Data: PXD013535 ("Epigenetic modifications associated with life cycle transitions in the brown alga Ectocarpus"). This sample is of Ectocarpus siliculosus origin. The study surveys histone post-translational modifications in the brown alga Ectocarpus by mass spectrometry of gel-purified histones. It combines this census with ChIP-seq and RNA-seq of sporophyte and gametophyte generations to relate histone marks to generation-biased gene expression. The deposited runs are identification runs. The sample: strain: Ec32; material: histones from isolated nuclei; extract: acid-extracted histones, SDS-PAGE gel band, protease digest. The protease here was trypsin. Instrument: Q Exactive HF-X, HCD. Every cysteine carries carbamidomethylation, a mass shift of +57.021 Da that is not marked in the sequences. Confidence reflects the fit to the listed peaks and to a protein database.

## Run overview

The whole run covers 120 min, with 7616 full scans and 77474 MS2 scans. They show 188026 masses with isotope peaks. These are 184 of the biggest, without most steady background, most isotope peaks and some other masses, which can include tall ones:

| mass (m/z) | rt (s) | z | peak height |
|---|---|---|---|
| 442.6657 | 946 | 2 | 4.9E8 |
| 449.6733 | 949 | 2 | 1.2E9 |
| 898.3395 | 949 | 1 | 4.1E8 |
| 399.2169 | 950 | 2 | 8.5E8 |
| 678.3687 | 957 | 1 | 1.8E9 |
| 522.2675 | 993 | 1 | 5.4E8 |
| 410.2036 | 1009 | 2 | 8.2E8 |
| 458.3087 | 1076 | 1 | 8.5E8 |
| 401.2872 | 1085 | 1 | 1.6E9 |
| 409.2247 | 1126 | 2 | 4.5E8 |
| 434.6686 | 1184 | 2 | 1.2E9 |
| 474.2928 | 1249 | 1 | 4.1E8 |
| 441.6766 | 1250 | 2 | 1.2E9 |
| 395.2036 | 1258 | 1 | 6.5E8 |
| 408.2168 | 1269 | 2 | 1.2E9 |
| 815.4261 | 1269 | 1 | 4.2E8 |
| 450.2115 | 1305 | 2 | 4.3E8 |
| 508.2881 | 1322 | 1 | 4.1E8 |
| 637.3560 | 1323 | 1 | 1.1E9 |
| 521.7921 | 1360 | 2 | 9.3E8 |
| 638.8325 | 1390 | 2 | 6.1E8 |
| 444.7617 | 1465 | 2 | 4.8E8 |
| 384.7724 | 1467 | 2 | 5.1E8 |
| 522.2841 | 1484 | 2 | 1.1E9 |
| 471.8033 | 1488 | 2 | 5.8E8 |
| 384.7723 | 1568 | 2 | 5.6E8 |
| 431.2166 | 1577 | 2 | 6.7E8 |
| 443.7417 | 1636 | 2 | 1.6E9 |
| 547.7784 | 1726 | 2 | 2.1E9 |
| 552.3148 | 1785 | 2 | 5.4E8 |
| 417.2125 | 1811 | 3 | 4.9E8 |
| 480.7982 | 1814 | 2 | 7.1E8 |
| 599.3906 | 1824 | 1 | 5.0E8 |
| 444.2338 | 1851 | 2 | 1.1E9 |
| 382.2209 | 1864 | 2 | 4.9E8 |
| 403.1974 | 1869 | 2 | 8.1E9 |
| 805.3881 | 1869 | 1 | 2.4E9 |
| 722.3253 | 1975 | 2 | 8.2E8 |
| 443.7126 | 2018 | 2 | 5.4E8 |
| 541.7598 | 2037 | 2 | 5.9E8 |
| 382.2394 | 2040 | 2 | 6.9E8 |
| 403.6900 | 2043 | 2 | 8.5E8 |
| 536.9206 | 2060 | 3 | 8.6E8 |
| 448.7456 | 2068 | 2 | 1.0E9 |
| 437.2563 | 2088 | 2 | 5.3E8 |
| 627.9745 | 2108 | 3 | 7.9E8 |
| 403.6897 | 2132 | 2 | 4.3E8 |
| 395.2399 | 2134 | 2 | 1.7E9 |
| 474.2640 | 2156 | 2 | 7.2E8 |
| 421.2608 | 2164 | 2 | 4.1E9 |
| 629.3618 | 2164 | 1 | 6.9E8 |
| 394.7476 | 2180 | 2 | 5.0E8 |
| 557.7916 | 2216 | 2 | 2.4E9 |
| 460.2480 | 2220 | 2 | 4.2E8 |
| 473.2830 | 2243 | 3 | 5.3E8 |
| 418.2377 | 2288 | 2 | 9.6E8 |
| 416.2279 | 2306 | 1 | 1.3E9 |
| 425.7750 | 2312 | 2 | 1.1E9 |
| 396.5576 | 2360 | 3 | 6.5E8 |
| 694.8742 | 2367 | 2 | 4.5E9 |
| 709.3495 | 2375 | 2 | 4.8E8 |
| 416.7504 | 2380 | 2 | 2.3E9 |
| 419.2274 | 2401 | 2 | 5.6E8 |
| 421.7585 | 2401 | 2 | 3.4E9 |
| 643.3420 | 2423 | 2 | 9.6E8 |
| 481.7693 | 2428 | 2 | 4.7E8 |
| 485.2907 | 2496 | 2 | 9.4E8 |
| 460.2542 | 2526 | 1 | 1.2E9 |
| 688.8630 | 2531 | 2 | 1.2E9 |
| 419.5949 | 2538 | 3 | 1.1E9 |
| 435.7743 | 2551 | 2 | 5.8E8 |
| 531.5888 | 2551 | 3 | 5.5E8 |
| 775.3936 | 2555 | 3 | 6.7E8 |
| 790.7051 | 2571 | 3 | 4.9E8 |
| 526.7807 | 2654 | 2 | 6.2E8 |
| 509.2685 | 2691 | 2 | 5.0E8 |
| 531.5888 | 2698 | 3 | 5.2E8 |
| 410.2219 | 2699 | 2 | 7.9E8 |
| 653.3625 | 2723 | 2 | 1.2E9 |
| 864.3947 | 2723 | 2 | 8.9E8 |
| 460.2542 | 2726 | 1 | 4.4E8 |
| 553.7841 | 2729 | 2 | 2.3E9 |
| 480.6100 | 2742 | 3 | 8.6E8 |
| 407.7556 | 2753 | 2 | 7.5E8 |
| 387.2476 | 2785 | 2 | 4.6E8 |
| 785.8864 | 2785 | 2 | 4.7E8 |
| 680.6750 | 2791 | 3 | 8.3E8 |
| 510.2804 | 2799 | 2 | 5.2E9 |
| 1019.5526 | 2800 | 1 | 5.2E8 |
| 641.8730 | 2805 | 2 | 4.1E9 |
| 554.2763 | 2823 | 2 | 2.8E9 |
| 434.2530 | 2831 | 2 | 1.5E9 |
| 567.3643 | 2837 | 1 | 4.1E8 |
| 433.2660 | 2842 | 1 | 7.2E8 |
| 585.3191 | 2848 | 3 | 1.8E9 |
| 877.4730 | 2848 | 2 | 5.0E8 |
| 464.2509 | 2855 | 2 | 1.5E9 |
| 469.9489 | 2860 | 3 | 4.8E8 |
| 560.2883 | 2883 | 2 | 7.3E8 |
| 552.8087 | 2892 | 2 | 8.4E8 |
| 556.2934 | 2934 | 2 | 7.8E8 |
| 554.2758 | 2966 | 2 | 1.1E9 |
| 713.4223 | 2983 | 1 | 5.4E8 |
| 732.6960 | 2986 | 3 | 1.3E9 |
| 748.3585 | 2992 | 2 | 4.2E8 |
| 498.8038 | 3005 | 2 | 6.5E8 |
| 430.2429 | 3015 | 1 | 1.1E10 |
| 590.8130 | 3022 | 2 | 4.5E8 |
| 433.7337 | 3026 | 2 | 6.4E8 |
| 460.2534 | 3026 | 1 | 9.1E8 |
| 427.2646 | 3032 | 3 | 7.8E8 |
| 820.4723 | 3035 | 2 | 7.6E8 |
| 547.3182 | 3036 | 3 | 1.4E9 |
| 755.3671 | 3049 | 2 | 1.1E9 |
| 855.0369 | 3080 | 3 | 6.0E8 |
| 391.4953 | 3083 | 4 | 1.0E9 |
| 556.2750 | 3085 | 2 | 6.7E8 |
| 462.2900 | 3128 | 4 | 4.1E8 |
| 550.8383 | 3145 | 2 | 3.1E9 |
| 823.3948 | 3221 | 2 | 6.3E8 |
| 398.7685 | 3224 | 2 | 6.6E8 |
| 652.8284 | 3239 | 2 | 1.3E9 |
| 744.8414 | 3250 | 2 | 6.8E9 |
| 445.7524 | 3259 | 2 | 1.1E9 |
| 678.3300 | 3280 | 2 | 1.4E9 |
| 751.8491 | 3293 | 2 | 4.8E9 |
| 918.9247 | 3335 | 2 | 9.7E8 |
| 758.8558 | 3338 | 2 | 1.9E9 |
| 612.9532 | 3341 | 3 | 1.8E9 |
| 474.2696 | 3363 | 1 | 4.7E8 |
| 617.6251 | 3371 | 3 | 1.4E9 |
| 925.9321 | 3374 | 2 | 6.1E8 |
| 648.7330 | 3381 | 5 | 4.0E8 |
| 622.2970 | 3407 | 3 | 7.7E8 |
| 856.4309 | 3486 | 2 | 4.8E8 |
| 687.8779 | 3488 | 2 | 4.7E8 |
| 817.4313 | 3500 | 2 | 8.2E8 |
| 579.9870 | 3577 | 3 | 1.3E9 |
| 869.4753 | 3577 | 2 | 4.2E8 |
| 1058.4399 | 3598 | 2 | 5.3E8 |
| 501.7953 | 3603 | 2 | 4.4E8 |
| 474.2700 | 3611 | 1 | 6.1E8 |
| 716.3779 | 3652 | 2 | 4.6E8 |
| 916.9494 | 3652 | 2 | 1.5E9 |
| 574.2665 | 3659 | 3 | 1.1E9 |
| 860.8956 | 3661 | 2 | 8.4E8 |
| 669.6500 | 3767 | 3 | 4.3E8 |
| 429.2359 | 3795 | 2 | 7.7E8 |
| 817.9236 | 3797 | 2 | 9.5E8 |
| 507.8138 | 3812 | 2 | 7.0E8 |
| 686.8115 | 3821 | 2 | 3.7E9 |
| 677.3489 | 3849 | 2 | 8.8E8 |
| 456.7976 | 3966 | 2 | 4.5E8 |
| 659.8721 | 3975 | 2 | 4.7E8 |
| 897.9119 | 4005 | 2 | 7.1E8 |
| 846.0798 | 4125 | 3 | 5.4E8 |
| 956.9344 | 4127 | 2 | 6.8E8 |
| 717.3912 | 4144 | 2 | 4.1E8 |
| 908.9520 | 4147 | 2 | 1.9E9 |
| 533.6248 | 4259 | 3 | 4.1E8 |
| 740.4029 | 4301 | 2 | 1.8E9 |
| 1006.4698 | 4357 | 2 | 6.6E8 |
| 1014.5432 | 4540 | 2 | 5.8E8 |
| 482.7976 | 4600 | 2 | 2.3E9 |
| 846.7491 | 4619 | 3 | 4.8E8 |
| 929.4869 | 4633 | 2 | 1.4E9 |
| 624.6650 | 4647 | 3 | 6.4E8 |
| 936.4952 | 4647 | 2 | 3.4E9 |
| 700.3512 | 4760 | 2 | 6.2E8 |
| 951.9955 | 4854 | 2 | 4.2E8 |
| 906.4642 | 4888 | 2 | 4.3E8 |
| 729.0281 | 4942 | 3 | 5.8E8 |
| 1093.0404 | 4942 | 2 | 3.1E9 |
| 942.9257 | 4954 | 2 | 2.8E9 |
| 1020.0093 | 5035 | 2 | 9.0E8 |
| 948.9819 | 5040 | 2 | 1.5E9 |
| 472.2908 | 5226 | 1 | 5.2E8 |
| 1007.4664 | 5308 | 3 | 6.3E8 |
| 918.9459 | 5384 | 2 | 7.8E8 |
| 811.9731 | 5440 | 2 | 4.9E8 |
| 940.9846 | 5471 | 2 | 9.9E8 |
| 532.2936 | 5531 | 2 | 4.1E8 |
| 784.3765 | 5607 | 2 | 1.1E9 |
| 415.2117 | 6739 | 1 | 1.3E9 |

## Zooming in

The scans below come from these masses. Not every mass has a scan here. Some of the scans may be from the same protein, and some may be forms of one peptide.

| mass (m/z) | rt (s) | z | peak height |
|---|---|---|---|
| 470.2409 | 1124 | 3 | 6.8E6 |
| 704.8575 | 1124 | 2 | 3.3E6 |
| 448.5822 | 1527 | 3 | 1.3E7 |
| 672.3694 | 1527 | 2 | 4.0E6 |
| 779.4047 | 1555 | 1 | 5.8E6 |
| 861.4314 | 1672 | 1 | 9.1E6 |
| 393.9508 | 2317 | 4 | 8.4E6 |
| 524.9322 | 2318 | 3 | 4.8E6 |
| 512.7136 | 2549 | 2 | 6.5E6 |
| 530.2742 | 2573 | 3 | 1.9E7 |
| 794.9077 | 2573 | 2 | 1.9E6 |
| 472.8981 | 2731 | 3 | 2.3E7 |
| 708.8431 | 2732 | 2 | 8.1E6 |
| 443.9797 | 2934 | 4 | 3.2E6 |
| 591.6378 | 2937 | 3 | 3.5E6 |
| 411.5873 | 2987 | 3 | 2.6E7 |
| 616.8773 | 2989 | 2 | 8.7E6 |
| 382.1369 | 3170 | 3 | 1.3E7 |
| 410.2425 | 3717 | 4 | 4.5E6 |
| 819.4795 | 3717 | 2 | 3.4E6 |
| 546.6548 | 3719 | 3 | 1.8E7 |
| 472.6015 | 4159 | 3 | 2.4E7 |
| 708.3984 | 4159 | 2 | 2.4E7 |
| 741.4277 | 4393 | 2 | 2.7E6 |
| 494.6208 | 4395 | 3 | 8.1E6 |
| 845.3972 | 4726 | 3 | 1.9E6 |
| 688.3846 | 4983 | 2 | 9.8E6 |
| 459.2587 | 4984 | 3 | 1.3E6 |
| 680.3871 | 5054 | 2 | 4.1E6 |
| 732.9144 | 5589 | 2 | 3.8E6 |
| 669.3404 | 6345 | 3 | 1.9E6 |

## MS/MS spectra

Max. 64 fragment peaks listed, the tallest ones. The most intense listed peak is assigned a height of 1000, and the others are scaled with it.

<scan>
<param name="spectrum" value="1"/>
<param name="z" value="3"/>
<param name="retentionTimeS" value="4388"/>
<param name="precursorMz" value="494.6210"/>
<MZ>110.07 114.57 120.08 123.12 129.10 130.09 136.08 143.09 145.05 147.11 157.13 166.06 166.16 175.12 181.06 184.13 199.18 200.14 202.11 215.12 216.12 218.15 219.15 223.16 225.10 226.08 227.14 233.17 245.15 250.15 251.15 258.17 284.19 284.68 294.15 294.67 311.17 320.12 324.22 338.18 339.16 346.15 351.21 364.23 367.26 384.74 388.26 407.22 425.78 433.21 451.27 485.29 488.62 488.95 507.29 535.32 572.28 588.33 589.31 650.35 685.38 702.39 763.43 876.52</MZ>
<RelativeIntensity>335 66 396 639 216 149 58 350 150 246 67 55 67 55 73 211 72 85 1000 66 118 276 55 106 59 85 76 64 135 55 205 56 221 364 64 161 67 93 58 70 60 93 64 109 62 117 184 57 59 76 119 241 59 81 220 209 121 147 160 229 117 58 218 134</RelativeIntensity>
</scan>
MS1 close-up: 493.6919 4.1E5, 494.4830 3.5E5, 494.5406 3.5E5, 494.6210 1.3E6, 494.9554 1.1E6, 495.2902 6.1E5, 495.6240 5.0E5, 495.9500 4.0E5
Suggested sequence: QNIIHIIDFGLAK
Estimated confidence: 99%
From: Casein kinase I (CK, D7FMN1)
Explained peaks: 147.11 (y1), 218.15 (y2), 388.26 (y4), 535.32 (y5), 650.35 (y6), 763.43 (y7), 876.52 (y8), 507.29 (y9^2+), 129.10 (y1-18), 130.09 (y1-17), 200.14 (y2-18), 225.10 (b2-18), 226.08 (b2-17), 338.18 (b3-18), 339.16 (b3-17), 451.27 (b4-18), 588.33 (b5-18), 589.31 (b5-17), 294.67 (b5-18^2+), 702.39 (b6-17), 351.21 (b6-18^2+), 215.12 (a2), 488.62 (p-18^3+), 488.95 (p-17^3+), 320.12 (internal DFG), 364.23 (internal IIH), 433.21 (internal IDFG), 110.07 (H immonium), 120.08 (F immonium)

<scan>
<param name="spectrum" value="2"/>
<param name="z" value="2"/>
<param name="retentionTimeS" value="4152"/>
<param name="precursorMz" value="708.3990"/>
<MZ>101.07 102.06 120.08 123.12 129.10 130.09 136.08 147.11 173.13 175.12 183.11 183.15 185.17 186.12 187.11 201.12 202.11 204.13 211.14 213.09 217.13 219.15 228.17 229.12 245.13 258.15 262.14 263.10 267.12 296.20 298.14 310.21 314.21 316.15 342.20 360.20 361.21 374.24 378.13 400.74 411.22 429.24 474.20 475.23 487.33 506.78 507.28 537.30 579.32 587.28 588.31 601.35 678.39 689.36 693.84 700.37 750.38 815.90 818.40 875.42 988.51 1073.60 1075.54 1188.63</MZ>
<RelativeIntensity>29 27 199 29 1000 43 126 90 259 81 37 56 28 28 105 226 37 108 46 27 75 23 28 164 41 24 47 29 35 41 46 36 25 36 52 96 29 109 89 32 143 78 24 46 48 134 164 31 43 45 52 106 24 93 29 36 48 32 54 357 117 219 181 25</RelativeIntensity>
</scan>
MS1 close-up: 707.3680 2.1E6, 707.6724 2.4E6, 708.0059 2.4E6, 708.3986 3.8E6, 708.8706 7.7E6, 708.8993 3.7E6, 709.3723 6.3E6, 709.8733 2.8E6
Suggested sequence: DVKPDNFLIGLGK
Estimated confidence: 99%
From: Casein kinase I (CK, D7FMN1)
Explained peaks: 147.11 (y1), 204.13 (y2), 374.24 (y4), 487.33 (y5), 1073.60 (y10), 537.30 (y10^2+), 601.35 (y11^2+), 129.10 (y1-18), 130.09 (y1-17), 186.12 (y2-18), 187.11 (a2), 120.08 (F immonium)
Further peaks fit a co-eluting peptide: LDISLGETLDANR/2 at m/z 708.87, with 175.12 (y1), 229.12 (b2), 342.20 (b3), 360.20 (y3), 429.24 (b4), 475.23 (y4), 588.31 (y5), 689.36 (y6), 818.40 (y7), 875.42 (y8), 988.51 (y9), 1075.54 (y10), 1188.63 (y11)

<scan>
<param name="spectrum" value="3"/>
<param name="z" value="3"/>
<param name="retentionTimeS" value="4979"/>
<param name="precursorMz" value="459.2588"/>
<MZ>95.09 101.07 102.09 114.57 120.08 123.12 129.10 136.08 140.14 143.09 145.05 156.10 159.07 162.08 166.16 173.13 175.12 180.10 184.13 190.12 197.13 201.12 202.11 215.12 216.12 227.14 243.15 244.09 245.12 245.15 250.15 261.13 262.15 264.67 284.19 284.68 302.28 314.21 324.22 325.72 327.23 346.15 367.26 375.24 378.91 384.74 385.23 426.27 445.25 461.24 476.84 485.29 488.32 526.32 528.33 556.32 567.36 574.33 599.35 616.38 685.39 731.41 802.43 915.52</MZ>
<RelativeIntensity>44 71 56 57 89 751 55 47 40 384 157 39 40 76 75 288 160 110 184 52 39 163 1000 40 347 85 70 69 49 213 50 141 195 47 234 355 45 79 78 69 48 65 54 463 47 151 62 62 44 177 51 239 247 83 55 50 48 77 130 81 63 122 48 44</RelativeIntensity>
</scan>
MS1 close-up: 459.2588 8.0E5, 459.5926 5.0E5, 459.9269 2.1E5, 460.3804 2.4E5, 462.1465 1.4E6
Suggested sequence: TVLM[Oxidation]LADQLLSR
Estimated confidence: 99%
From: Casein kinase I (CK, D7FMN1)
Explained peaks: 175.12 (y1), 262.15 (y2), 375.24 (y3), 488.32 (y4), 616.38 (y5), 731.41 (y6), 915.52 (y8), 201.12 (b2), 314.21 (b3), 461.24 (b4), 574.33 (b5), 245.12 (y2-17), 599.35 (y5-17), 556.32 (b5-18), 173.13 (a2), 445.25 (internal LM[Oxidation]LA), 101.07 (Q immonium)

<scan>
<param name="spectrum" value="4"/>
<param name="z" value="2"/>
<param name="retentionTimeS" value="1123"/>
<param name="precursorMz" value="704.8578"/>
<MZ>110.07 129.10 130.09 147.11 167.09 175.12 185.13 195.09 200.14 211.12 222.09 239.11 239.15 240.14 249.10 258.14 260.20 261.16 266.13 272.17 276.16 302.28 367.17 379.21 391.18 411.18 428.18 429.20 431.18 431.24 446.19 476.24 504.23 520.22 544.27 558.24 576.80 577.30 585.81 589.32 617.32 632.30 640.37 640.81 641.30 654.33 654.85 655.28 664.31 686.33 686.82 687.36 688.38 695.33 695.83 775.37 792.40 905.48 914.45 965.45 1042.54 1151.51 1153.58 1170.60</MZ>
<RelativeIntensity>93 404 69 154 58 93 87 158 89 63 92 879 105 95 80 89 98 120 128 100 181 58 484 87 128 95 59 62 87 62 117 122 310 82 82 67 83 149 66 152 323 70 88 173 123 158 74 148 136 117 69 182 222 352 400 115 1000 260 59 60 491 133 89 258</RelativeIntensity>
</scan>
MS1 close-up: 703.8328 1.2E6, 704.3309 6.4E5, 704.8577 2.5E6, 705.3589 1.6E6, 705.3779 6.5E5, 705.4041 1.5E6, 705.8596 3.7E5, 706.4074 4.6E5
Suggested sequence: THQHIPYRDNK
Estimated confidence: 99%
From: Casein kinase I (CK, D7FMN1)
Explained peaks: 147.11 (y1), 261.16 (y2), 792.40 (y6), 905.48 (y7), 1042.54 (y8), 1170.60 (y9), 585.81 (y9^2+), 654.33 (y10^2+), 239.11 (b2), 367.17 (b3), 504.23 (b4), 617.32 (b5), 129.10 (y1-18), 130.09 (y1-17), 775.37 (y6-17), 1153.58 (y9-17), 576.80 (y9-18^2+), 577.30 (y9-17^2+), 211.12 (a2), 476.24 (a4), 589.32 (a5), 266.13 (internal HQ), 379.21 (internal QHI), 110.07 (H immonium)

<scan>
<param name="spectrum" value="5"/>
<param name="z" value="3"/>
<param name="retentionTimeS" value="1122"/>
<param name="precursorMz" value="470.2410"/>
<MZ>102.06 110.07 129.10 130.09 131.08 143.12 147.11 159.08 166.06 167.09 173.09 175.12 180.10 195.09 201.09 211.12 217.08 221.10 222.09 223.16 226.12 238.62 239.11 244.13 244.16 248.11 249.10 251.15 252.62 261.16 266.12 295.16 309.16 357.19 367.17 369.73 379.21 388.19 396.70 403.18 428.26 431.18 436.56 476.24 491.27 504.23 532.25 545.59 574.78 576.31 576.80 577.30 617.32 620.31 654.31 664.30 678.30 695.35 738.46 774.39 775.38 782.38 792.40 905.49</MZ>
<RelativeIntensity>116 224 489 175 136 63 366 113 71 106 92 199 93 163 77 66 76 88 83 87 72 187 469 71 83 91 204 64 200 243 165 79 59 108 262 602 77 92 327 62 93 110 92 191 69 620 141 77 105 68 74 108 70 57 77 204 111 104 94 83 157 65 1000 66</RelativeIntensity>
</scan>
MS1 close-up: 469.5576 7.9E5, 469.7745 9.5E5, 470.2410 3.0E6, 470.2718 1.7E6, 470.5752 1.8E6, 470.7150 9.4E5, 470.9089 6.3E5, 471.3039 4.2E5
The same neutral mass as scan 4, in a different charge state and at about the same time. Shared peaks include that scan's b2, b3, b4, b5, y1, y2, y6 and y7.
Suggested sequence: THQHIPYRDNK
Estimated confidence: 99%
From: Casein kinase I (CK, D7FMN1)
Explained peaks: 147.11 (y1), 261.16 (y2), 131.08 (y2^2+), 695.35 (y5), 792.40 (y6), 396.70 (y6^2+), 905.49 (y7), 436.56 (y10^3+), 239.11 (b2), 367.17 (b3), 504.23 (b4), 252.62 (b4^2+), 617.32 (b5), 309.16 (b5^2+), 574.78 (b9^2+), 129.10 (y1-18), 130.09 (y1-17), 244.13 (y2-17), 774.39 (y6-18), 775.38 (y6-17), 388.19 (y6-17^2+), 576.80 (y9-18^2+), 221.10 (b2-18), 211.12 (a2), 476.24 (a4), 223.16 (internal HI-28), 251.15 (internal HI), 266.12 (internal HQ), 379.21 (internal QHI), 403.18 (internal HQH), 532.25 (internal PYRD), 110.07 (H immonium)

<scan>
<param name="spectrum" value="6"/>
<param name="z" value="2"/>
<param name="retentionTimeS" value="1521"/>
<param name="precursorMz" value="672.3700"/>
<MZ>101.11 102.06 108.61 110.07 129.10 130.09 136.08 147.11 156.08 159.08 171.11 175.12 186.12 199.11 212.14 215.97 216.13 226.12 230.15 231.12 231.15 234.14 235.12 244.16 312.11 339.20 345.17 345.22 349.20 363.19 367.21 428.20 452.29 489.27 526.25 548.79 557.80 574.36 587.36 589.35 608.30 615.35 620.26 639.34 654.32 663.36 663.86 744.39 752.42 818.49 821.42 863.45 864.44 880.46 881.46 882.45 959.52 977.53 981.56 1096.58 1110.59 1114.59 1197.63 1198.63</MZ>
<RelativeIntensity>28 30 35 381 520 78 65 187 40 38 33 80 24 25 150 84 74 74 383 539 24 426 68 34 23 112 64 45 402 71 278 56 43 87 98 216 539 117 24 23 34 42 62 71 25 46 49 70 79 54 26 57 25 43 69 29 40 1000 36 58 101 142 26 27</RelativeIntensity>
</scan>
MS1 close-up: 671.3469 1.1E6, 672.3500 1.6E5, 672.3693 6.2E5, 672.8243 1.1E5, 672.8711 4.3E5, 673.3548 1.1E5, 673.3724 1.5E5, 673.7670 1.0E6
Suggested sequence: TKHPQLLYESK
Estimated confidence: 99%
From: Casein kinase I (CK, D7FMN1)
Explained peaks: 147.11 (y1), 234.14 (y2), 363.19 (y3), 526.25 (y4), 639.34 (y5), 752.42 (y6), 977.53 (y8), 489.27 (y8^2+), 1114.59 (y9), 557.80 (y9^2+), 230.15 (b2), 367.21 (b3), 818.49 (b7), 981.56 (b8), 1110.59 (b9), 1197.63 (b10), 129.10 (y1-18), 130.09 (y1-17), 216.13 (y2-18), 345.17 (y3-18), 863.45 (y7-17), 959.52 (y8-18), 1096.58 (y9-18), 548.79 (y9-18^2+), 212.14 (b2-18), 349.20 (b3-18), 663.36 (p-18^2+), 663.86 (p-17^2+), 226.12 (internal PQ), 235.12 (internal HP), 339.20 (internal PQL), 452.29 (internal PQLL), 615.35 (internal PQLLY), 744.39 (internal PQLLYE), 101.11 (K immonium), 102.06 (E immonium), 110.07 (H immonium), 136.08 (Y immonium), 1198.63 (b10 isotope)

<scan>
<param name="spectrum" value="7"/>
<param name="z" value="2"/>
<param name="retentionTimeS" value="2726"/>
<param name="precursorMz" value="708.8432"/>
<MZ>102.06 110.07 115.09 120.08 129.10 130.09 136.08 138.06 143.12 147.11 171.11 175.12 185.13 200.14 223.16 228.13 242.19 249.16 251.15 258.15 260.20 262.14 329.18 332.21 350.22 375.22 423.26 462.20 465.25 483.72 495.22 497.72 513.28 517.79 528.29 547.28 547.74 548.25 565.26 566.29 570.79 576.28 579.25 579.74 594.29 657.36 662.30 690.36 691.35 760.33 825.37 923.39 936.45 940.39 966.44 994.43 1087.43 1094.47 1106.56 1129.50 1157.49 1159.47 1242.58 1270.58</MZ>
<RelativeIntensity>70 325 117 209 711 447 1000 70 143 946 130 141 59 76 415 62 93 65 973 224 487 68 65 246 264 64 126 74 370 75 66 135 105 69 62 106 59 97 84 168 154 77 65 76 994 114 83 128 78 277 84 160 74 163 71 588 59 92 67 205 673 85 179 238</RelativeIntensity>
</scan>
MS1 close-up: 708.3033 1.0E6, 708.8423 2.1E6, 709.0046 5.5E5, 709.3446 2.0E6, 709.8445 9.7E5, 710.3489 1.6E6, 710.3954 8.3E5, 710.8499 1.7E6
Suggested sequence: FEDRPDYAYLK
Estimated confidence: 99%
From: Casein kinase I (CK, D7FMN1)
Explained peaks: 147.11 (y1), 260.20 (y2), 423.26 (y3), 657.36 (y5), 329.18 (y5^2+), 513.28 (y8^2+), 570.79 (y9^2+), 548.25 (b4), 760.33 (b6), 923.39 (b7), 462.20 (b7^2+), 994.43 (b8), 497.72 (b8^2+), 1157.49 (b9), 579.25 (b9^2+), 1270.58 (b10), 129.10 (y1-18), 130.09 (y1-17), 242.19 (y2-18), 966.44 (a8), 1129.50 (a9), 1242.58 (a10), 102.06 (E immonium), 120.08 (F immonium), 136.08 (Y immonium)

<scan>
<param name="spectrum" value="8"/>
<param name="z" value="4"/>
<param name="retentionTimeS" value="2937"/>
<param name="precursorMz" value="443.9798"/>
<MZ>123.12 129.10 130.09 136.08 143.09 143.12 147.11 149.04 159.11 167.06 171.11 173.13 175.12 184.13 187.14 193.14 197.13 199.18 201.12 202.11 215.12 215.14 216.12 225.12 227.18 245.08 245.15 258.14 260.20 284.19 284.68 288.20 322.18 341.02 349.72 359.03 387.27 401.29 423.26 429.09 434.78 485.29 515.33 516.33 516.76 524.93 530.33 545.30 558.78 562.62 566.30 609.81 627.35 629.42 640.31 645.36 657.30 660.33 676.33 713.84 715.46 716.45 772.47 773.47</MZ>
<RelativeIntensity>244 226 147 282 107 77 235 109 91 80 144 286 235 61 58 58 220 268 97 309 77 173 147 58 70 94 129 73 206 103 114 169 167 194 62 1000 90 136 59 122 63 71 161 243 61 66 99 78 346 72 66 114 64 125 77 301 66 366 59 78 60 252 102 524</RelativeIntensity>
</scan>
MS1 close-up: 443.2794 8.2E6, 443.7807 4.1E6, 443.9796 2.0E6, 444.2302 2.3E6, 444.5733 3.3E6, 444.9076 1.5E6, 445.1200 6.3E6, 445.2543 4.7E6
Compared with scan 7, the neutral mass is about 356.22 Da heavier. The peaks in common include that scan's y1, y2 and y3. Shifted by that mass, divided by the ion's charge: that scan's b7^2+ to 640.31 (b10^2+ here).
Suggested sequence: SLRFEDRPDYAYLK
Estimated confidence: 99%
From: Casein kinase I (CK, D7FMN1)
Explained peaks: 147.11 (y1), 260.20 (y2), 423.26 (y3), 524.93 (y12^3+), 562.62 (y13^3+), 201.12 (b2), 558.78 (b9^2+), 640.31 (b10^2+), 129.10 (y1-18), 130.09 (y1-17), 173.13 (a2), 136.08 (Y immonium)

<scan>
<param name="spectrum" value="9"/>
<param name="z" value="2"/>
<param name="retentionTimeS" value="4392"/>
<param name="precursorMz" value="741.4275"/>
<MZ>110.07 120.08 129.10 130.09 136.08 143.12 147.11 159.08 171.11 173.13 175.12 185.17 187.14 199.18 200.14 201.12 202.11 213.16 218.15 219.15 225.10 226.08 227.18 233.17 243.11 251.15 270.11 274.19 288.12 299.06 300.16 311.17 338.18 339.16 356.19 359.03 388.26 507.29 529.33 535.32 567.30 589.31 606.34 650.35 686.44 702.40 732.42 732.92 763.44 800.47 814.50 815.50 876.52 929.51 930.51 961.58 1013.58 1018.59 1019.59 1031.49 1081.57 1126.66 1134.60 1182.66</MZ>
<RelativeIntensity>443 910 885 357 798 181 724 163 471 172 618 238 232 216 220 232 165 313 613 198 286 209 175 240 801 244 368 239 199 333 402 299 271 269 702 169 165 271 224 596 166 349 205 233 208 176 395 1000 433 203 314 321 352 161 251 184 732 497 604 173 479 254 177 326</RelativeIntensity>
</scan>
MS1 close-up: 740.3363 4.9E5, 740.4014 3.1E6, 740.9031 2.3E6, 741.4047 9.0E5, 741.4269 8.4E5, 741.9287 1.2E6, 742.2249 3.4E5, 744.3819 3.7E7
The same neutral mass as scan 1, at another charge and at about the same time. Shared peaks include that scan's y1, y2, y4, y5, y6, y7, y8 and y9^2+.
Suggested sequence: QNIIHIIDFGLAK
Estimated confidence: 99%
From: Casein kinase I (CK, D7FMN1)
Explained peaks: 147.11 (y1), 218.15 (y2), 388.26 (y4), 535.32 (y5), 650.35 (y6), 763.44 (y7), 876.52 (y8), 1013.58 (y9), 507.29 (y9^2+), 1126.66 (y10), 243.11 (b2), 356.19 (b3), 606.34 (b5), 129.10 (y1-18), 130.09 (y1-17), 200.14 (y2-18), 201.12 (y2-17), 225.10 (b2-18), 226.08 (b2-17), 338.18 (b3-18), 339.16 (b3-17), 589.31 (b5-17), 702.40 (b6-17), 814.50 (b7-18), 930.51 (b8-17), 1134.60 (b10-17), 732.42 (p-18^2+), 732.92 (p-17^2+), 143.12 (internal GL-28), 171.11 (internal GL), 199.18 (internal II-28), 227.18 (internal II), 251.15 (internal IH), 110.07 (H immonium), 120.08 (F immonium), 815.50 (b7-18 isotope)

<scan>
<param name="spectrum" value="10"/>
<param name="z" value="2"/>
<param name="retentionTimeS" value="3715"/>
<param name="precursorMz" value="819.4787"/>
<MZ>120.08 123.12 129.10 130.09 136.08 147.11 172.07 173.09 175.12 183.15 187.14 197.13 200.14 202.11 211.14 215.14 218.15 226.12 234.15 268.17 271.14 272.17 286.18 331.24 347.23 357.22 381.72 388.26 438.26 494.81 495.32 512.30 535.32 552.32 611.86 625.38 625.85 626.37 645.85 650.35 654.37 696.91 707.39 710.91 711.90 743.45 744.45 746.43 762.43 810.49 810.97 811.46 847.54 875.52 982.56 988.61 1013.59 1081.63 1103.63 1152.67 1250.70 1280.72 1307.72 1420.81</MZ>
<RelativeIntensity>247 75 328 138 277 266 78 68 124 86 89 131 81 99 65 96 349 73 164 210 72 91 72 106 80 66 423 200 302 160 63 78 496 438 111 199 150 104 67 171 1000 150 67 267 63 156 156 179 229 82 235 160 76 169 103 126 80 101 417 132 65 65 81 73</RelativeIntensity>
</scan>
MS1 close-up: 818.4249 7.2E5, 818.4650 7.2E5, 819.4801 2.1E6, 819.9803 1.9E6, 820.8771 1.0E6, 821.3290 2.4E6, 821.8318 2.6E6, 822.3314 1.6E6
Relative to scan 1, the neutral mass is about 156.10 Da heavier. Recurring here: scan 1's y1, y2, y4, y5 and y6.
Suggested sequence: RQNIIHIIDFGLAK
Estimated confidence: 99%
From: Casein kinase I (CK, D7FMN1)
Explained peaks: 147.11 (y1), 218.15 (y2), 331.24 (y3), 388.26 (y4), 535.32 (y5), 650.35 (y6), 512.30 (b4), 625.38 (b5), 762.43 (b6), 875.52 (b7), 438.26 (b7^2+), 988.61 (b8), 494.81 (b8^2+), 1103.63 (b9), 552.32 (b9^2+), 1250.70 (b10), 625.85 (b10^2+), 1307.72 (b11), 654.37 (b11^2+), 1420.81 (b12), 710.91 (b12^2+), 746.43 (b13^2+), 129.10 (y1-18), 130.09 (y1-17), 200.14 (y2-18), 645.85 (b11-17^2+), 810.97 (p-17^2+), 120.08 (F immonium)

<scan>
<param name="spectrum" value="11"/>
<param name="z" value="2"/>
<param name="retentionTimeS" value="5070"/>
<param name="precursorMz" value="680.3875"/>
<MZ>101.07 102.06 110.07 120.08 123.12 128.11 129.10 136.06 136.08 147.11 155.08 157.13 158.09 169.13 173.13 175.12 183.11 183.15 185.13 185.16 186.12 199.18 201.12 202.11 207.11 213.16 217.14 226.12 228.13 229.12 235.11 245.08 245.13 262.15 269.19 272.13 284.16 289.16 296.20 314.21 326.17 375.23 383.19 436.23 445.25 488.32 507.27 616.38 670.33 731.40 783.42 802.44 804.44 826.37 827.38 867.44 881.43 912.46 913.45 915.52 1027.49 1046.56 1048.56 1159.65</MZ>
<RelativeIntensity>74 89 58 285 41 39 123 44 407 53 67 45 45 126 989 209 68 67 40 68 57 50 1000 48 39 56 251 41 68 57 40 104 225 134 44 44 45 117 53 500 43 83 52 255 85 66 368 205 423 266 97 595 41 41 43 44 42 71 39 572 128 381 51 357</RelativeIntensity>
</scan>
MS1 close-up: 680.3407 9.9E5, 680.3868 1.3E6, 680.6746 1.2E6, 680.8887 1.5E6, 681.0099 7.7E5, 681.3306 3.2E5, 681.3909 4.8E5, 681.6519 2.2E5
Against scan 3, the neutral mass is about 15.99 Da lighter. Shared peaks include scan 3's b3, y1, y2, y3, y4, y5, y6 and y8. Moved by the same mass: scan 3's b4 to 445.25.
Suggested sequence: TVLMLADQLLSR
Estimated confidence: 99%
From: Casein kinase I (CK, D7FMN1)
Explained peaks: 175.12 (y1), 262.15 (y2), 375.23 (y3), 488.32 (y4), 616.38 (y5), 731.40 (y6), 802.44 (y7), 915.52 (y8), 1046.56 (y9), 1159.65 (y10), 201.12 (b2), 314.21 (b3), 445.25 (b4), 158.09 (y1-17), 183.11 (b2-18), 296.20 (b3-18), 173.13 (a2), 157.13 (internal LA-28), 185.13 (internal LA), 185.16 (internal VL-28), 213.16 (internal VL), 217.14 (internal LM-28), 245.13 (internal LM), 101.07 (Q immonium)
Further peaks fit a co-eluting peptide: VTTAGPIDGSIDELYAFGGR/3 at m/z 680.34, with 289.16 (y3), 436.23 (y4), 507.27 (y5), 670.33 (y6), 783.42 (y7), 912.46 (y8), 1027.49 (y9)

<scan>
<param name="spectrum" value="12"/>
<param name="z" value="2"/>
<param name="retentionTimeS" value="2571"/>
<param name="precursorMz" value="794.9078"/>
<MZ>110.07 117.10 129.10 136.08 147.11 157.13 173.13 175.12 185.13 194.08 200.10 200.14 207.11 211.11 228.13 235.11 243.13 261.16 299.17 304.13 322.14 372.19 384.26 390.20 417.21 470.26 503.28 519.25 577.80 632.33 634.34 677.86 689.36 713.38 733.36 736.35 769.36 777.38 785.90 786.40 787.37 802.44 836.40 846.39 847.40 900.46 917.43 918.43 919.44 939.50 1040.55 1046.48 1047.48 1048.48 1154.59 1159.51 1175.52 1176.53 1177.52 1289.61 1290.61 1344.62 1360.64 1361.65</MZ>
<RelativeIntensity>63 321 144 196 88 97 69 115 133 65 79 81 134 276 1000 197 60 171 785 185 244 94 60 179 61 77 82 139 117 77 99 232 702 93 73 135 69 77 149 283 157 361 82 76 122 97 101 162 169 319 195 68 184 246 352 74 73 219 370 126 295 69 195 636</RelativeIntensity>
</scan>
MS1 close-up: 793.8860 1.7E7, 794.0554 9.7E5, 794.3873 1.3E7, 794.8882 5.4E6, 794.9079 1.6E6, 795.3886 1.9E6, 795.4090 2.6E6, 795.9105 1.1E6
Suggested sequence: YASINTHIGIEQSR
Estimated confidence: 99%
From: Casein kinase I (CK, D7FMN1)
Explained peaks: 175.12 (y1), 519.25 (y4), 632.33 (y5), 689.36 (y6), 802.44 (y7), 939.50 (y8), 470.26 (y8^2+), 1040.55 (y9), 1154.59 (y10), 577.80 (y10^2+), 634.34 (y11^2+), 677.86 (y12^2+), 713.38 (y13^2+), 235.11 (b2), 322.14 (b3), 787.37 (b7), 900.46 (b8), 304.13 (b3-18), 417.21 (b4-18), 769.36 (b7-18), 207.11 (a2), 785.90 (p-18^2+), 786.40 (p-17^2+), 243.13 (internal IE), 110.07 (H immonium), 136.08 (Y immonium)
Further peaks fit a co-eluting peptide: VQALEEANNDLENK/2 at m/z 793.89, with 147.11 (y1), 228.13 (b2), 261.16 (y2), 299.17 (b3), 503.28 (y4), 846.39 (y7), 917.43 (y8), 1046.48 (y9), 1175.52 (y10)

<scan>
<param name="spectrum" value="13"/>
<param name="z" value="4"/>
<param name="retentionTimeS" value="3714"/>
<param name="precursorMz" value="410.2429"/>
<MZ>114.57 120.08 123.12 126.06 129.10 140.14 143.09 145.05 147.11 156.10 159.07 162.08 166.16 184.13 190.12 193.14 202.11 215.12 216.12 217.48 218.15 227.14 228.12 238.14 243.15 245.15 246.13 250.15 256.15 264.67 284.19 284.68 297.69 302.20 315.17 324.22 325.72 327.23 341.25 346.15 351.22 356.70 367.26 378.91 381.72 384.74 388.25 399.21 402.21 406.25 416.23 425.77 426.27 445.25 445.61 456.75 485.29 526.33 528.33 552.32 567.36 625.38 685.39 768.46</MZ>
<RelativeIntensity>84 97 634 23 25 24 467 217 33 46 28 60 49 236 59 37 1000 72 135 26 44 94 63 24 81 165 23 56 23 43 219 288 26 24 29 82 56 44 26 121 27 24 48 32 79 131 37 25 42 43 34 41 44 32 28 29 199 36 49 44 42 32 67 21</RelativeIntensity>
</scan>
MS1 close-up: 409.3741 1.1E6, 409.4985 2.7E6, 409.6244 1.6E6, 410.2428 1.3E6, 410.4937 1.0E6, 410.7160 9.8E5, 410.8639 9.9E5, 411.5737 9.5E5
The same neutral mass as scan 10, at another charge and at about the same time. Recurring here: scan 10's b5, b9^2+, y1, y2 and y4.
Suggested sequence: RQNIIHIIDFGLAK
Estimated confidence: 90%
From: Casein kinase I (CK, D7FMN1)
Explained peaks: 147.11 (y1), 218.15 (y2), 388.25 (y4), 399.21 (b3), 625.38 (b5), 381.72 (b6^2+), 552.32 (b9^2+), 129.10 (y1-18), 120.08 (F immonium)

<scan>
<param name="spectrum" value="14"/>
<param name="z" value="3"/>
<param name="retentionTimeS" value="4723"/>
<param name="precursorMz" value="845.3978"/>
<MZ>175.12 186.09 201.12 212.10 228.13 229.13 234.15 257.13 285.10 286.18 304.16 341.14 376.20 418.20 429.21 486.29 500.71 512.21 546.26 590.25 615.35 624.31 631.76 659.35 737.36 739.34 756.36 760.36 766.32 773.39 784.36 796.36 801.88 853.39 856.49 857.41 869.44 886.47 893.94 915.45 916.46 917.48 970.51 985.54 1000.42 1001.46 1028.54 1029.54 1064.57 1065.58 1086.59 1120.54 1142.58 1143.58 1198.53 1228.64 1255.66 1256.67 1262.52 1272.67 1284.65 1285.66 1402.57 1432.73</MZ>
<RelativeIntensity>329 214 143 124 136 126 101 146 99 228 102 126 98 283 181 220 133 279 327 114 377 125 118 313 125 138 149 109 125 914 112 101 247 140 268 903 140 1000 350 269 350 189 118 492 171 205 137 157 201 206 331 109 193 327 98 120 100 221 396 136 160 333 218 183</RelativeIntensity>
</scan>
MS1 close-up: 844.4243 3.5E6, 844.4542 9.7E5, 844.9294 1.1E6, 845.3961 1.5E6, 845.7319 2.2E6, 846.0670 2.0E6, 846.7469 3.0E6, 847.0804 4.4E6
Suggested sequence: KGFQYDNM[Oxidation]FDWTVLNLQNER
Estimated confidence: 99%
From: Casein kinase I (CK, D7FMN1)
Explained peaks: 175.12 (y1), 304.16 (y2), 418.20 (y3), 546.26 (y4), 659.35 (y5), 773.39 (y6), 886.47 (y7), 985.54 (y8), 1086.59 (y9), 1272.67 (y10), 624.31 (b5), 739.34 (b6), 853.39 (b7), 1000.42 (b8), 500.71 (b8^2+), 1262.52 (b10), 631.76 (b10^2+), 756.36 (y6-17), 869.44 (y7-17), 766.32 (b12-18^2+), 201.12 (internal TV), 228.13 (internal LN)
Further peaks fit a co-eluting peptide: TALFLNLANDPTIER/2 at m/z 844.45, with 286.18 (b3), 615.35 (y5), 915.45 (y8), 1028.54 (y9), 1142.58 (y10), 1255.66 (y11)

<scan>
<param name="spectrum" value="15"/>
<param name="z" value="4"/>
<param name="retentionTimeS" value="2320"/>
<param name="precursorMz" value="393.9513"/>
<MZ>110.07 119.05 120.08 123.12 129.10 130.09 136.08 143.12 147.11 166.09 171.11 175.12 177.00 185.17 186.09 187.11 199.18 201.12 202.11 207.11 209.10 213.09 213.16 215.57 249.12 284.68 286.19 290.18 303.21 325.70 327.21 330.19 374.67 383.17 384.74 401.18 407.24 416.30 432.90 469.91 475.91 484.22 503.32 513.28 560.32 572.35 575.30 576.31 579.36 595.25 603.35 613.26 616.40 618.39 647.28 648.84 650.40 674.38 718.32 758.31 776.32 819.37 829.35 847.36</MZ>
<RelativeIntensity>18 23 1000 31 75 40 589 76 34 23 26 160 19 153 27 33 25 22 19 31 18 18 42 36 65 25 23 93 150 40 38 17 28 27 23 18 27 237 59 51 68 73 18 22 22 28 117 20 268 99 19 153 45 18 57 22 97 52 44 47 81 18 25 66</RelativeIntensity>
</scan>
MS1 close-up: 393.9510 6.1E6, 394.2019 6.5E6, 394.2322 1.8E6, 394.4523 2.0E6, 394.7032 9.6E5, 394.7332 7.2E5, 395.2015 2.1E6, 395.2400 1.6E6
Compared with scan 7, the neutral mass is about 156.10 Da heavier. Shifted by that mass, divided by the ion's charge: that scan's y1 to 303.21 (y2 here), y2 to 416.30 (y3 here), y3 to 579.36 (y4 here), y5^2+ to 407.24 (y6^2+ here), y9^2+ to 648.84 (y10^2+ here).
Suggested sequence: FEDRPDYAYLKR
Estimated confidence: 99%
From: Casein kinase I (CK, D7FMN1)
Explained peaks: 175.12 (y1), 303.21 (y2), 416.30 (y3), 579.36 (y4), 290.18 (y4^2+), 650.40 (y5), 325.70 (y5^2+), 407.24 (y6^2+), 513.28 (y8^2+), 648.84 (y10^2+), 432.90 (y10^3+), 475.91 (y11^3+), 286.19 (y2-17), 249.12 (a2), 213.09 (internal PD), 484.22 (internal DRPD), 120.08 (F immonium), 136.08 (Y immonium)

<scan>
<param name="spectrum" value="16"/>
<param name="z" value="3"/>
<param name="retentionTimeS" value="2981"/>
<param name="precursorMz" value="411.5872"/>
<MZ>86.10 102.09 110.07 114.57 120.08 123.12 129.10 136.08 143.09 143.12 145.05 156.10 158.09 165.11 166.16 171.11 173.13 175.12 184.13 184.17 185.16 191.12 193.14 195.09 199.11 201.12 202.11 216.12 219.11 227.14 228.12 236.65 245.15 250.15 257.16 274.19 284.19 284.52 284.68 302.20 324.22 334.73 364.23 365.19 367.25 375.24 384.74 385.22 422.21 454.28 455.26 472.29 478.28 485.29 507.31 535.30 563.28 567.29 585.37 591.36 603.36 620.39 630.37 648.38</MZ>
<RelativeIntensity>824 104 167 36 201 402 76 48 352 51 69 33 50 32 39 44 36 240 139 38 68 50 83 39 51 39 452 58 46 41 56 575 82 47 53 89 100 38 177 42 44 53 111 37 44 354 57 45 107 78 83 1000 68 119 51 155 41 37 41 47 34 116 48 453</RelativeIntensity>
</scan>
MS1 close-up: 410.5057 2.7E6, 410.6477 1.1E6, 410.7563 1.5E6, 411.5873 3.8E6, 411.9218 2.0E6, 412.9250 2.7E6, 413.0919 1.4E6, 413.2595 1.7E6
Suggested sequence: ILHGGLGIPTVR
Estimated confidence: 99%
From: Casein kinase I (CK, D7FMN1)
Explained peaks: 175.12 (y1), 274.19 (y2), 375.24 (y3), 472.29 (y4), 236.65 (y4^2+), 585.37 (y5), 364.23 (b3), 478.28 (b5), 591.36 (b6), 648.38 (b7), 158.09 (y1-17), 257.16 (y2-17), 454.28 (y4-18), 455.26 (y4-17), 284.19 (y5-18^2+), 630.37 (b7-18), 620.39 (a7), 143.12 (internal GL-28), 171.11 (internal GL), 173.13 (internal TV-28), 195.09 (internal HG), 199.11 (internal PT), 201.12 (internal TV), 365.19 (internal LHGG), 86.10 (L/I immonium), 110.07 (H immonium)

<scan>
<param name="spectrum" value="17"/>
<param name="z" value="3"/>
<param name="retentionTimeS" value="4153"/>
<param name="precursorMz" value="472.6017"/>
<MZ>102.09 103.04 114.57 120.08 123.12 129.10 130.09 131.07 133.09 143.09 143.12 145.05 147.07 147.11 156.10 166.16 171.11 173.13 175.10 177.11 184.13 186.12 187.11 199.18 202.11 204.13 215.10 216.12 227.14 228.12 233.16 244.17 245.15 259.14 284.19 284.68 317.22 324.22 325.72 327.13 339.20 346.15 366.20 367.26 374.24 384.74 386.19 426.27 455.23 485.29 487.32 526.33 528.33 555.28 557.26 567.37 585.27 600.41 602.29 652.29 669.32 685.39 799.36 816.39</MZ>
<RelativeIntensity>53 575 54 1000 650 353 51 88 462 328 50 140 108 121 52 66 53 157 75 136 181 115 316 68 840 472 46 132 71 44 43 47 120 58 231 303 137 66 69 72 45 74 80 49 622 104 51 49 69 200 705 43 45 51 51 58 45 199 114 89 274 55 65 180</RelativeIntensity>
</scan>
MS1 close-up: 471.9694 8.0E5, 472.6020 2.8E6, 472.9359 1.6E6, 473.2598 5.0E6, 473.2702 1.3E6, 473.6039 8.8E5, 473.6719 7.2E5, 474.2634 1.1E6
Same neutral mass as scan 2, at another charge and at about the same time. Shared peaks include scan 2's y1, y2, y4 and y5.
Suggested sequence: DVKPDNFLIGLGK
Estimated confidence: 99%
From: Casein kinase I (CK, D7FMN1)
Explained peaks: 147.11 (y1), 204.13 (y2), 317.22 (y3), 374.24 (y4), 487.32 (y5), 244.17 (y5^2+), 600.41 (y6), 215.10 (b2), 555.28 (b5), 669.32 (b6), 816.39 (b7), 129.10 (y1-18), 130.09 (y1-17), 186.12 (y2-18), 652.29 (b6-17), 799.36 (b7-17), 187.11 (a2), 327.13 (internal PDN), 455.23 (internal KPDN), 120.08 (F immonium)

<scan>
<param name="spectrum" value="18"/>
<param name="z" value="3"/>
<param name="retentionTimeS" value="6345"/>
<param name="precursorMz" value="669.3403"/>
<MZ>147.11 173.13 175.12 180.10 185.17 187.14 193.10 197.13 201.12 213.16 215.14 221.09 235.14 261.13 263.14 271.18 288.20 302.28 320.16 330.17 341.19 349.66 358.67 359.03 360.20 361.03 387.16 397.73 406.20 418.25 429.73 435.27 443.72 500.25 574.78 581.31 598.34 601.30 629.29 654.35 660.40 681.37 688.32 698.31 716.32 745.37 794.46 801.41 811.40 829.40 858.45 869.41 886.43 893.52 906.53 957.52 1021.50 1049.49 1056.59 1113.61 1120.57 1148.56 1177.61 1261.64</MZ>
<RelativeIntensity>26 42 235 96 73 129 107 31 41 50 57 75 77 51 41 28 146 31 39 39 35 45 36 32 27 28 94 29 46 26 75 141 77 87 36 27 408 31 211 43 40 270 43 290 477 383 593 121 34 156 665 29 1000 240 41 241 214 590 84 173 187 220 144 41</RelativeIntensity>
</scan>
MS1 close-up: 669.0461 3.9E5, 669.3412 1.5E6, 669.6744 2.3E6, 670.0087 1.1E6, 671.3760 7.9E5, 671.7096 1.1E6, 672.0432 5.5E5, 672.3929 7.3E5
Suggested sequence: RDDLESLGYVLM[Oxidation]YFIR
Estimated confidence: 99%
From: Casein kinase I (CK, D7FMN1)
Explained peaks: 175.12 (y1), 288.20 (y2), 435.27 (y3), 598.34 (y4), 745.37 (y5), 858.45 (y6), 429.73 (y6^2+), 957.52 (y7), 1177.61 (y9), 387.16 (b3), 500.25 (b4), 629.29 (b5), 716.32 (b6), 358.67 (b6^2+), 829.40 (b7), 886.43 (b8), 443.72 (b8^2+), 1049.49 (b9), 1148.56 (b10), 574.78 (b10^2+), 1261.64 (b11), 271.18 (y2-17), 418.25 (y3-17), 581.31 (y4-17), 681.37 (y5-64), 794.46 (y6-64), 397.73 (y6-64^2+), 893.52 (y7-64), 1056.59 (y8-64), 1113.61 (y9-64), 698.31 (b6-18), 349.66 (b6-18^2+), 811.40 (b7-18), 406.20 (b7-18^2+), 601.30 (a5), 688.32 (a6), 801.41 (a7), 1021.50 (a9), 1120.57 (a10), 173.13 (internal SL-28), 185.17 (internal VL-28), 193.10 (internal GY-28), 201.12 (internal SL), 213.16 (internal VL), 221.09 (internal GY), 235.14 (internal YV-28), 261.13 (internal LM[Oxidation]), 263.14 (internal YV), 320.16 (internal GYV), 330.17 (internal LES), 360.20 (internal VLM[Oxidation])

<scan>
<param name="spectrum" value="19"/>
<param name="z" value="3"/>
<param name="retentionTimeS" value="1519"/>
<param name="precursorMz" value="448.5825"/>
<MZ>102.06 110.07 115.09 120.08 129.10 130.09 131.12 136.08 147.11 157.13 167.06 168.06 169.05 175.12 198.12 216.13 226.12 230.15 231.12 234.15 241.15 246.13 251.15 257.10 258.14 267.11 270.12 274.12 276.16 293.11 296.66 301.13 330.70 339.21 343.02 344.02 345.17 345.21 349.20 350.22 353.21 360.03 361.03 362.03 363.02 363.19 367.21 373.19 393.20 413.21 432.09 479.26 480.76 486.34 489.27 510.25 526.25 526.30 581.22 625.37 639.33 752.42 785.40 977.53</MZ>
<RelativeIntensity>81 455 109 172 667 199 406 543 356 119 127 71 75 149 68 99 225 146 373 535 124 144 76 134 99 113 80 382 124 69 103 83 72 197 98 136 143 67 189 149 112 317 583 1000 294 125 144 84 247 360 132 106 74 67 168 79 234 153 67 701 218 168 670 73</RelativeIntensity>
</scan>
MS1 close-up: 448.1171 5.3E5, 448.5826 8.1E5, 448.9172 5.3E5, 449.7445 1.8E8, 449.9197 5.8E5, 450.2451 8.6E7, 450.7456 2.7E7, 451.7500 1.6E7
The same neutral mass as scan 6, at another charge and at about the same time. Recurring here: scan 6's y1, y2, y3, y4, y5, y6, y8 and y8^2+.
Suggested sequence: TKHPQLLYESK
Estimated confidence: 99%
From: Casein kinase I (CK, D7FMN1)
Explained peaks: 147.11 (y1), 234.15 (y2), 363.19 (y3), 526.25 (y4), 639.33 (y5), 752.42 (y6), 977.53 (y8), 489.27 (y8^2+), 230.15 (b2), 367.21 (b3), 296.66 (b5^2+), 353.21 (b6^2+), 129.10 (y1-18), 130.09 (y1-17), 216.13 (y2-18), 480.76 (y8-17^2+), 349.20 (b3-18), 102.06 (E immonium), 110.07 (H immonium), 136.08 (Y immonium)

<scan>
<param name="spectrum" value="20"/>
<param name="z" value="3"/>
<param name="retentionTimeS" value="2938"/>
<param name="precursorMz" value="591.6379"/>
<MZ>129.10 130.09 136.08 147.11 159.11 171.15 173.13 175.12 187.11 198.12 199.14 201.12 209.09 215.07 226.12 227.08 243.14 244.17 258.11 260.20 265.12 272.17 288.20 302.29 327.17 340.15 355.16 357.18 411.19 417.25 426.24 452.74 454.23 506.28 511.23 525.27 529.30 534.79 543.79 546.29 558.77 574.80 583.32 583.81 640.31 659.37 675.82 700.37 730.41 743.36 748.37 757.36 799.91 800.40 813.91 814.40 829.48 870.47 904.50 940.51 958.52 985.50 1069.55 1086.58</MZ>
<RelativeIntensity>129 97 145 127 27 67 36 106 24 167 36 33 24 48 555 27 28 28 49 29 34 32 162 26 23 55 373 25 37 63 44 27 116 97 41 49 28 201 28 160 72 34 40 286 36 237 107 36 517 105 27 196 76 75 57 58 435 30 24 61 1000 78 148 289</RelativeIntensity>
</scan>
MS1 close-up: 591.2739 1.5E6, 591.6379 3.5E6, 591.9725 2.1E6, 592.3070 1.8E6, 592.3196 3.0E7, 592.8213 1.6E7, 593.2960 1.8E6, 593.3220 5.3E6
Same neutral mass as scan 8, at another charge and at about the same time. Shared peaks include scan 8's b2, b9^2+, b10^2+, y1 and y2.
Suggested sequence: SLRFEDRPDYAYLK
Estimated confidence: 90%
From: Casein kinase I (CK, D7FMN1)
Explained peaks: 147.11 (y1), 260.20 (y2), 201.12 (b2), 748.37 (b6), 452.74 (b7^2+), 558.77 (b9^2+), 640.31 (b10^2+), 675.82 (b11^2+), 757.36 (b12^2+), 813.91 (b13^2+), 129.10 (y1-18), 130.09 (y1-17), 173.13 (a2), 136.08 (Y immonium)

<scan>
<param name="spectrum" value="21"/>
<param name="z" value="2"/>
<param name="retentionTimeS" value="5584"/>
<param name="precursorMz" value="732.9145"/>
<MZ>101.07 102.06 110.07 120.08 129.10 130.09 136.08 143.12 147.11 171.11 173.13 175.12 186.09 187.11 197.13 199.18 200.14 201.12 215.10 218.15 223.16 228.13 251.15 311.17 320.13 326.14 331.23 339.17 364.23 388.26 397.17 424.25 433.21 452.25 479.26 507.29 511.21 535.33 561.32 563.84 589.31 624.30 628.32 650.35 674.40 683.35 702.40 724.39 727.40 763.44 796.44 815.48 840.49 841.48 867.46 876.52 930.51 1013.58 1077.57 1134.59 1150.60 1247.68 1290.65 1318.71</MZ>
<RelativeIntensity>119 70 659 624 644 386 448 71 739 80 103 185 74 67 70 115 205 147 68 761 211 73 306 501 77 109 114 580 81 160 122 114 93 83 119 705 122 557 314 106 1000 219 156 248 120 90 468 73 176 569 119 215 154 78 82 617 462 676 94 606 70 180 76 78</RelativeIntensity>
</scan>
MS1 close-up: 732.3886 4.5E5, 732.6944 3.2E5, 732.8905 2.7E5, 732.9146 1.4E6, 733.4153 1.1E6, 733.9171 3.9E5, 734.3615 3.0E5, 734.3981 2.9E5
Compared with scan 9, this peptide measures about 17.03 Da lighter. Shared peaks include scan 9's y2, y4, y5, y6, y7, y8, y9 and y9^2+. Moved by the same mass: scan 9's b3 to 339.17, b5 to 589.31.
Suggested sequence: [Gln->pyro-Glu]-QNIIHIIDFGLAK
Estimated confidence: 99%
From: Casein kinase I (CK, D7FMN1)
Explained peaks: 147.11 (y1), 218.15 (y2), 331.23 (y3), 388.26 (y4), 535.33 (y5), 650.35 (y6), 763.44 (y7), 876.52 (y8), 1013.58 (y9), 507.29 (y9^2+), 563.84 (y10^2+), 339.17 (b3), 452.25 (b4), 589.31 (b5), 702.40 (b6), 815.48 (b7), 930.51 (b8), 1077.57 (b9), 1134.59 (b10), 1247.68 (b11), 1318.71 (b12), 129.10 (y1-18), 130.09 (y1-17), 200.14 (y2-18), 201.12 (y2-17), 311.17 (a3), 424.25 (a4), 561.32 (a5), 674.40 (a6), 143.12 (internal GL-28), 171.11 (internal GL), 223.16 (internal IH-28), 228.13 (internal NI), 251.15 (internal IH), 320.13 (internal DFG), 364.23 (internal IIH), 433.21 (internal IDFG), 479.26 (internal HIID), 101.07 (Q immonium), 110.07 (H immonium), 120.08 (F immonium)

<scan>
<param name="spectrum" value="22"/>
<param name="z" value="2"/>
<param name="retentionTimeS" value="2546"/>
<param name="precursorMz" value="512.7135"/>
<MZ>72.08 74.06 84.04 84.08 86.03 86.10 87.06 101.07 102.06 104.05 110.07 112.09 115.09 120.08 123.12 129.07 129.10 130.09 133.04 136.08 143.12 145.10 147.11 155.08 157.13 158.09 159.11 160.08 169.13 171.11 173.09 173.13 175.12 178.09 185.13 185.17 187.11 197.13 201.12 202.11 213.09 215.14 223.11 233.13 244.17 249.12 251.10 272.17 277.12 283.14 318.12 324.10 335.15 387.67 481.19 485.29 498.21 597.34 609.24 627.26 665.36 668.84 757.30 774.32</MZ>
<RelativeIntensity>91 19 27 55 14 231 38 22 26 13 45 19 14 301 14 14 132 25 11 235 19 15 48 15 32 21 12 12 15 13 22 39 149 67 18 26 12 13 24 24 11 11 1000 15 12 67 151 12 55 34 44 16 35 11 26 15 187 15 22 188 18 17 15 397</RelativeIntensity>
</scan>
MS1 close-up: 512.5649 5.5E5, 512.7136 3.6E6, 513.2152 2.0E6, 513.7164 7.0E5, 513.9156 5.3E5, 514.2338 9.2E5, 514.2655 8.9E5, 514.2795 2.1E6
Suggested sequence: SYFEYCR
Estimated confidence: 99%
From: Casein kinase I (CK, D7FMN1)
Explained peaks: 175.12 (y1), 335.15 (y2), 498.21 (y3), 627.26 (y4), 774.32 (y5), 387.67 (y5^2+), 251.10 (b2), 158.09 (y1-17), 318.12 (y2-17), 481.19 (y3-17), 609.24 (y4-18), 757.30 (y5-17), 223.11 (a2), 249.12 (internal FE-28), 277.12 (internal FE), 324.10 (internal YC), 84.04 (E-18 immonium), 102.06 (E immonium), 112.09 (R-17 immonium), 120.08 (F immonium), 133.04 (C(cam) immonium), 136.08 (Y immonium)

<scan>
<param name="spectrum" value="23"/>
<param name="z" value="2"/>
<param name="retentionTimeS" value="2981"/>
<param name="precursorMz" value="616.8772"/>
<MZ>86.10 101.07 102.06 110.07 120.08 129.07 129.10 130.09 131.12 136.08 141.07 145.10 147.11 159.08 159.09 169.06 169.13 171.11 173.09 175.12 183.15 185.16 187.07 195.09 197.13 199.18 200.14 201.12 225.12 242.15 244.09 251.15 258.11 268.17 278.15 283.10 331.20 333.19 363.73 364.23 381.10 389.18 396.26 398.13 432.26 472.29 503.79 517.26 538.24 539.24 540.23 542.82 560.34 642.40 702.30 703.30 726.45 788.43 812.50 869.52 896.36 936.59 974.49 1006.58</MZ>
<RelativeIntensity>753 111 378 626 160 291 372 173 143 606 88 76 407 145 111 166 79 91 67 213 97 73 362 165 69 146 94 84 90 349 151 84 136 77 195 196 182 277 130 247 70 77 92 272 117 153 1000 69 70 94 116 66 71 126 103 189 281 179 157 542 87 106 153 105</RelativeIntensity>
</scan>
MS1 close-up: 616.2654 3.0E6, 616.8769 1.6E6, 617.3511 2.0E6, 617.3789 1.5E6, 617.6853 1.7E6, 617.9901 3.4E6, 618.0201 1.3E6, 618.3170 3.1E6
Same neutral mass as scan 16, in a different charge state and at about the same time. Recurring here: scan 16's b3, y1 and y4.
Suggested sequence: ILHGGLGIPTVR
Estimated confidence: 99%
From: Casein kinase I (CK, D7FMN1)
Explained peaks: 175.12 (y1), 472.29 (y4), 812.50 (y8), 869.52 (y9), 1006.58 (y10), 503.79 (y10^2+), 560.34 (y11^2+), 364.23 (b3), 199.18 (a2), 268.17 (internal GIP), 86.10 (L/I immonium), 110.07 (H immonium)
Further peaks fit a co-eluting peptide: AGEGEGADIVWK/2 at m/z 616.30, with 129.07 (b2), 147.11 (y1), 258.11 (b3), 333.19 (y2), 432.26 (y3), 788.43 (y7), 974.49 (y9)

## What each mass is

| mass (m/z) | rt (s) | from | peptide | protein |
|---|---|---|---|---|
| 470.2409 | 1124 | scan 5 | THQHIPYRDNK | Casein kinase I (D7FMN1) |
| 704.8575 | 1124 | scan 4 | THQHIPYRDNK | Casein kinase I (D7FMN1) |
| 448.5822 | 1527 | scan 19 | TKHPQLLYESK | Casein kinase I (D7FMN1) |
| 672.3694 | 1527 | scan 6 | TKHPQLLYESK | Casein kinase I (D7FMN1) |
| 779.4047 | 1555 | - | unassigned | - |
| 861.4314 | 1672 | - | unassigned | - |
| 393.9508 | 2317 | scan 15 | FEDRPDYAYLKR | Casein kinase I (D7FMN1) |
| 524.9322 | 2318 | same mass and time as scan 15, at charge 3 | FEDRPDYAYLKR | Casein kinase I (D7FMN1) |
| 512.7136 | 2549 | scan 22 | SYFEYCR | Casein kinase I (D7FMN1) |
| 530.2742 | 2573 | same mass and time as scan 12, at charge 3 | YASINTHIGIEQSR | Casein kinase I (D7FMN1) |
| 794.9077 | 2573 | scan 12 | YASINTHIGIEQSR | Casein kinase I (D7FMN1) |
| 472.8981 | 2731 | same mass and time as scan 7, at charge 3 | FEDRPDYAYLK | Casein kinase I (D7FMN1) |
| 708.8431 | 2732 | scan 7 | FEDRPDYAYLK | Casein kinase I (D7FMN1) |
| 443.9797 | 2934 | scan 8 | SLRFEDRPDYAYLK | Casein kinase I (D7FMN1) |
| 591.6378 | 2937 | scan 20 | SLRFEDRPDYAYLK | Casein kinase I (D7FMN1) |
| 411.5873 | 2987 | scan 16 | ILHGGLGIPTVR | Casein kinase I (D7FMN1) |
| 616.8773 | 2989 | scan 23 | ILHGGLGIPTVR | Casein kinase I (D7FMN1) |
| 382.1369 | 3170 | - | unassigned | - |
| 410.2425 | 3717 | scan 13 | RQNIIHIIDFGLAK | Casein kinase I (D7FMN1) |
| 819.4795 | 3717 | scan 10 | RQNIIHIIDFGLAK | Casein kinase I (D7FMN1) |
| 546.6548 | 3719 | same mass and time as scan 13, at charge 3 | RQNIIHIIDFGLAK | Casein kinase I (D7FMN1) |
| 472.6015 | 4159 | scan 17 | DVKPDNFLIGLGK | Casein kinase I (D7FMN1) |
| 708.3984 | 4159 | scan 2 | DVKPDNFLIGLGK | Casein kinase I (D7FMN1) |
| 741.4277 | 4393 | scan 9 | QNIIHIIDFGLAK | Casein kinase I (D7FMN1) |
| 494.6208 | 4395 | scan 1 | QNIIHIIDFGLAK | Casein kinase I (D7FMN1) |
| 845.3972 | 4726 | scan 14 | KGFQYDNM[Oxidation]FDWTVLNLQNER | Casein kinase I (D7FMN1) |
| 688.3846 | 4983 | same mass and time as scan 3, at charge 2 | TVLM[Oxidation]LADQLLSR | Casein kinase I (D7FMN1) |
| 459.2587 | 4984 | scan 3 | TVLM[Oxidation]LADQLLSR | Casein kinase I (D7FMN1) |
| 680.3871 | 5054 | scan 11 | TVLMLADQLLSR | Casein kinase I (D7FMN1) |
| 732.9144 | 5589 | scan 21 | [Gln->pyro-Glu]-QNIIHIIDFGLAK | Casein kinase I (D7FMN1) |
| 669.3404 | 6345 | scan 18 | RDDLESLGYVLM[Oxidation]YFIR | Casein kinase I (D7FMN1) |

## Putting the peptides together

- Scans 1, 2, 3, 4, 5, 6, 7, 8, 9, 10, 11, 12, 13, 14, 15, 16, 17, 18, 19, 20, 21, 22 and 23: 14 peptides of Casein kinase I (CK, D7FMN1). These scans cover residues 148-158, 162-173, 208-219, 232-258, 265-275, 283-312, 354-375 and 384-403 of its 499 residues.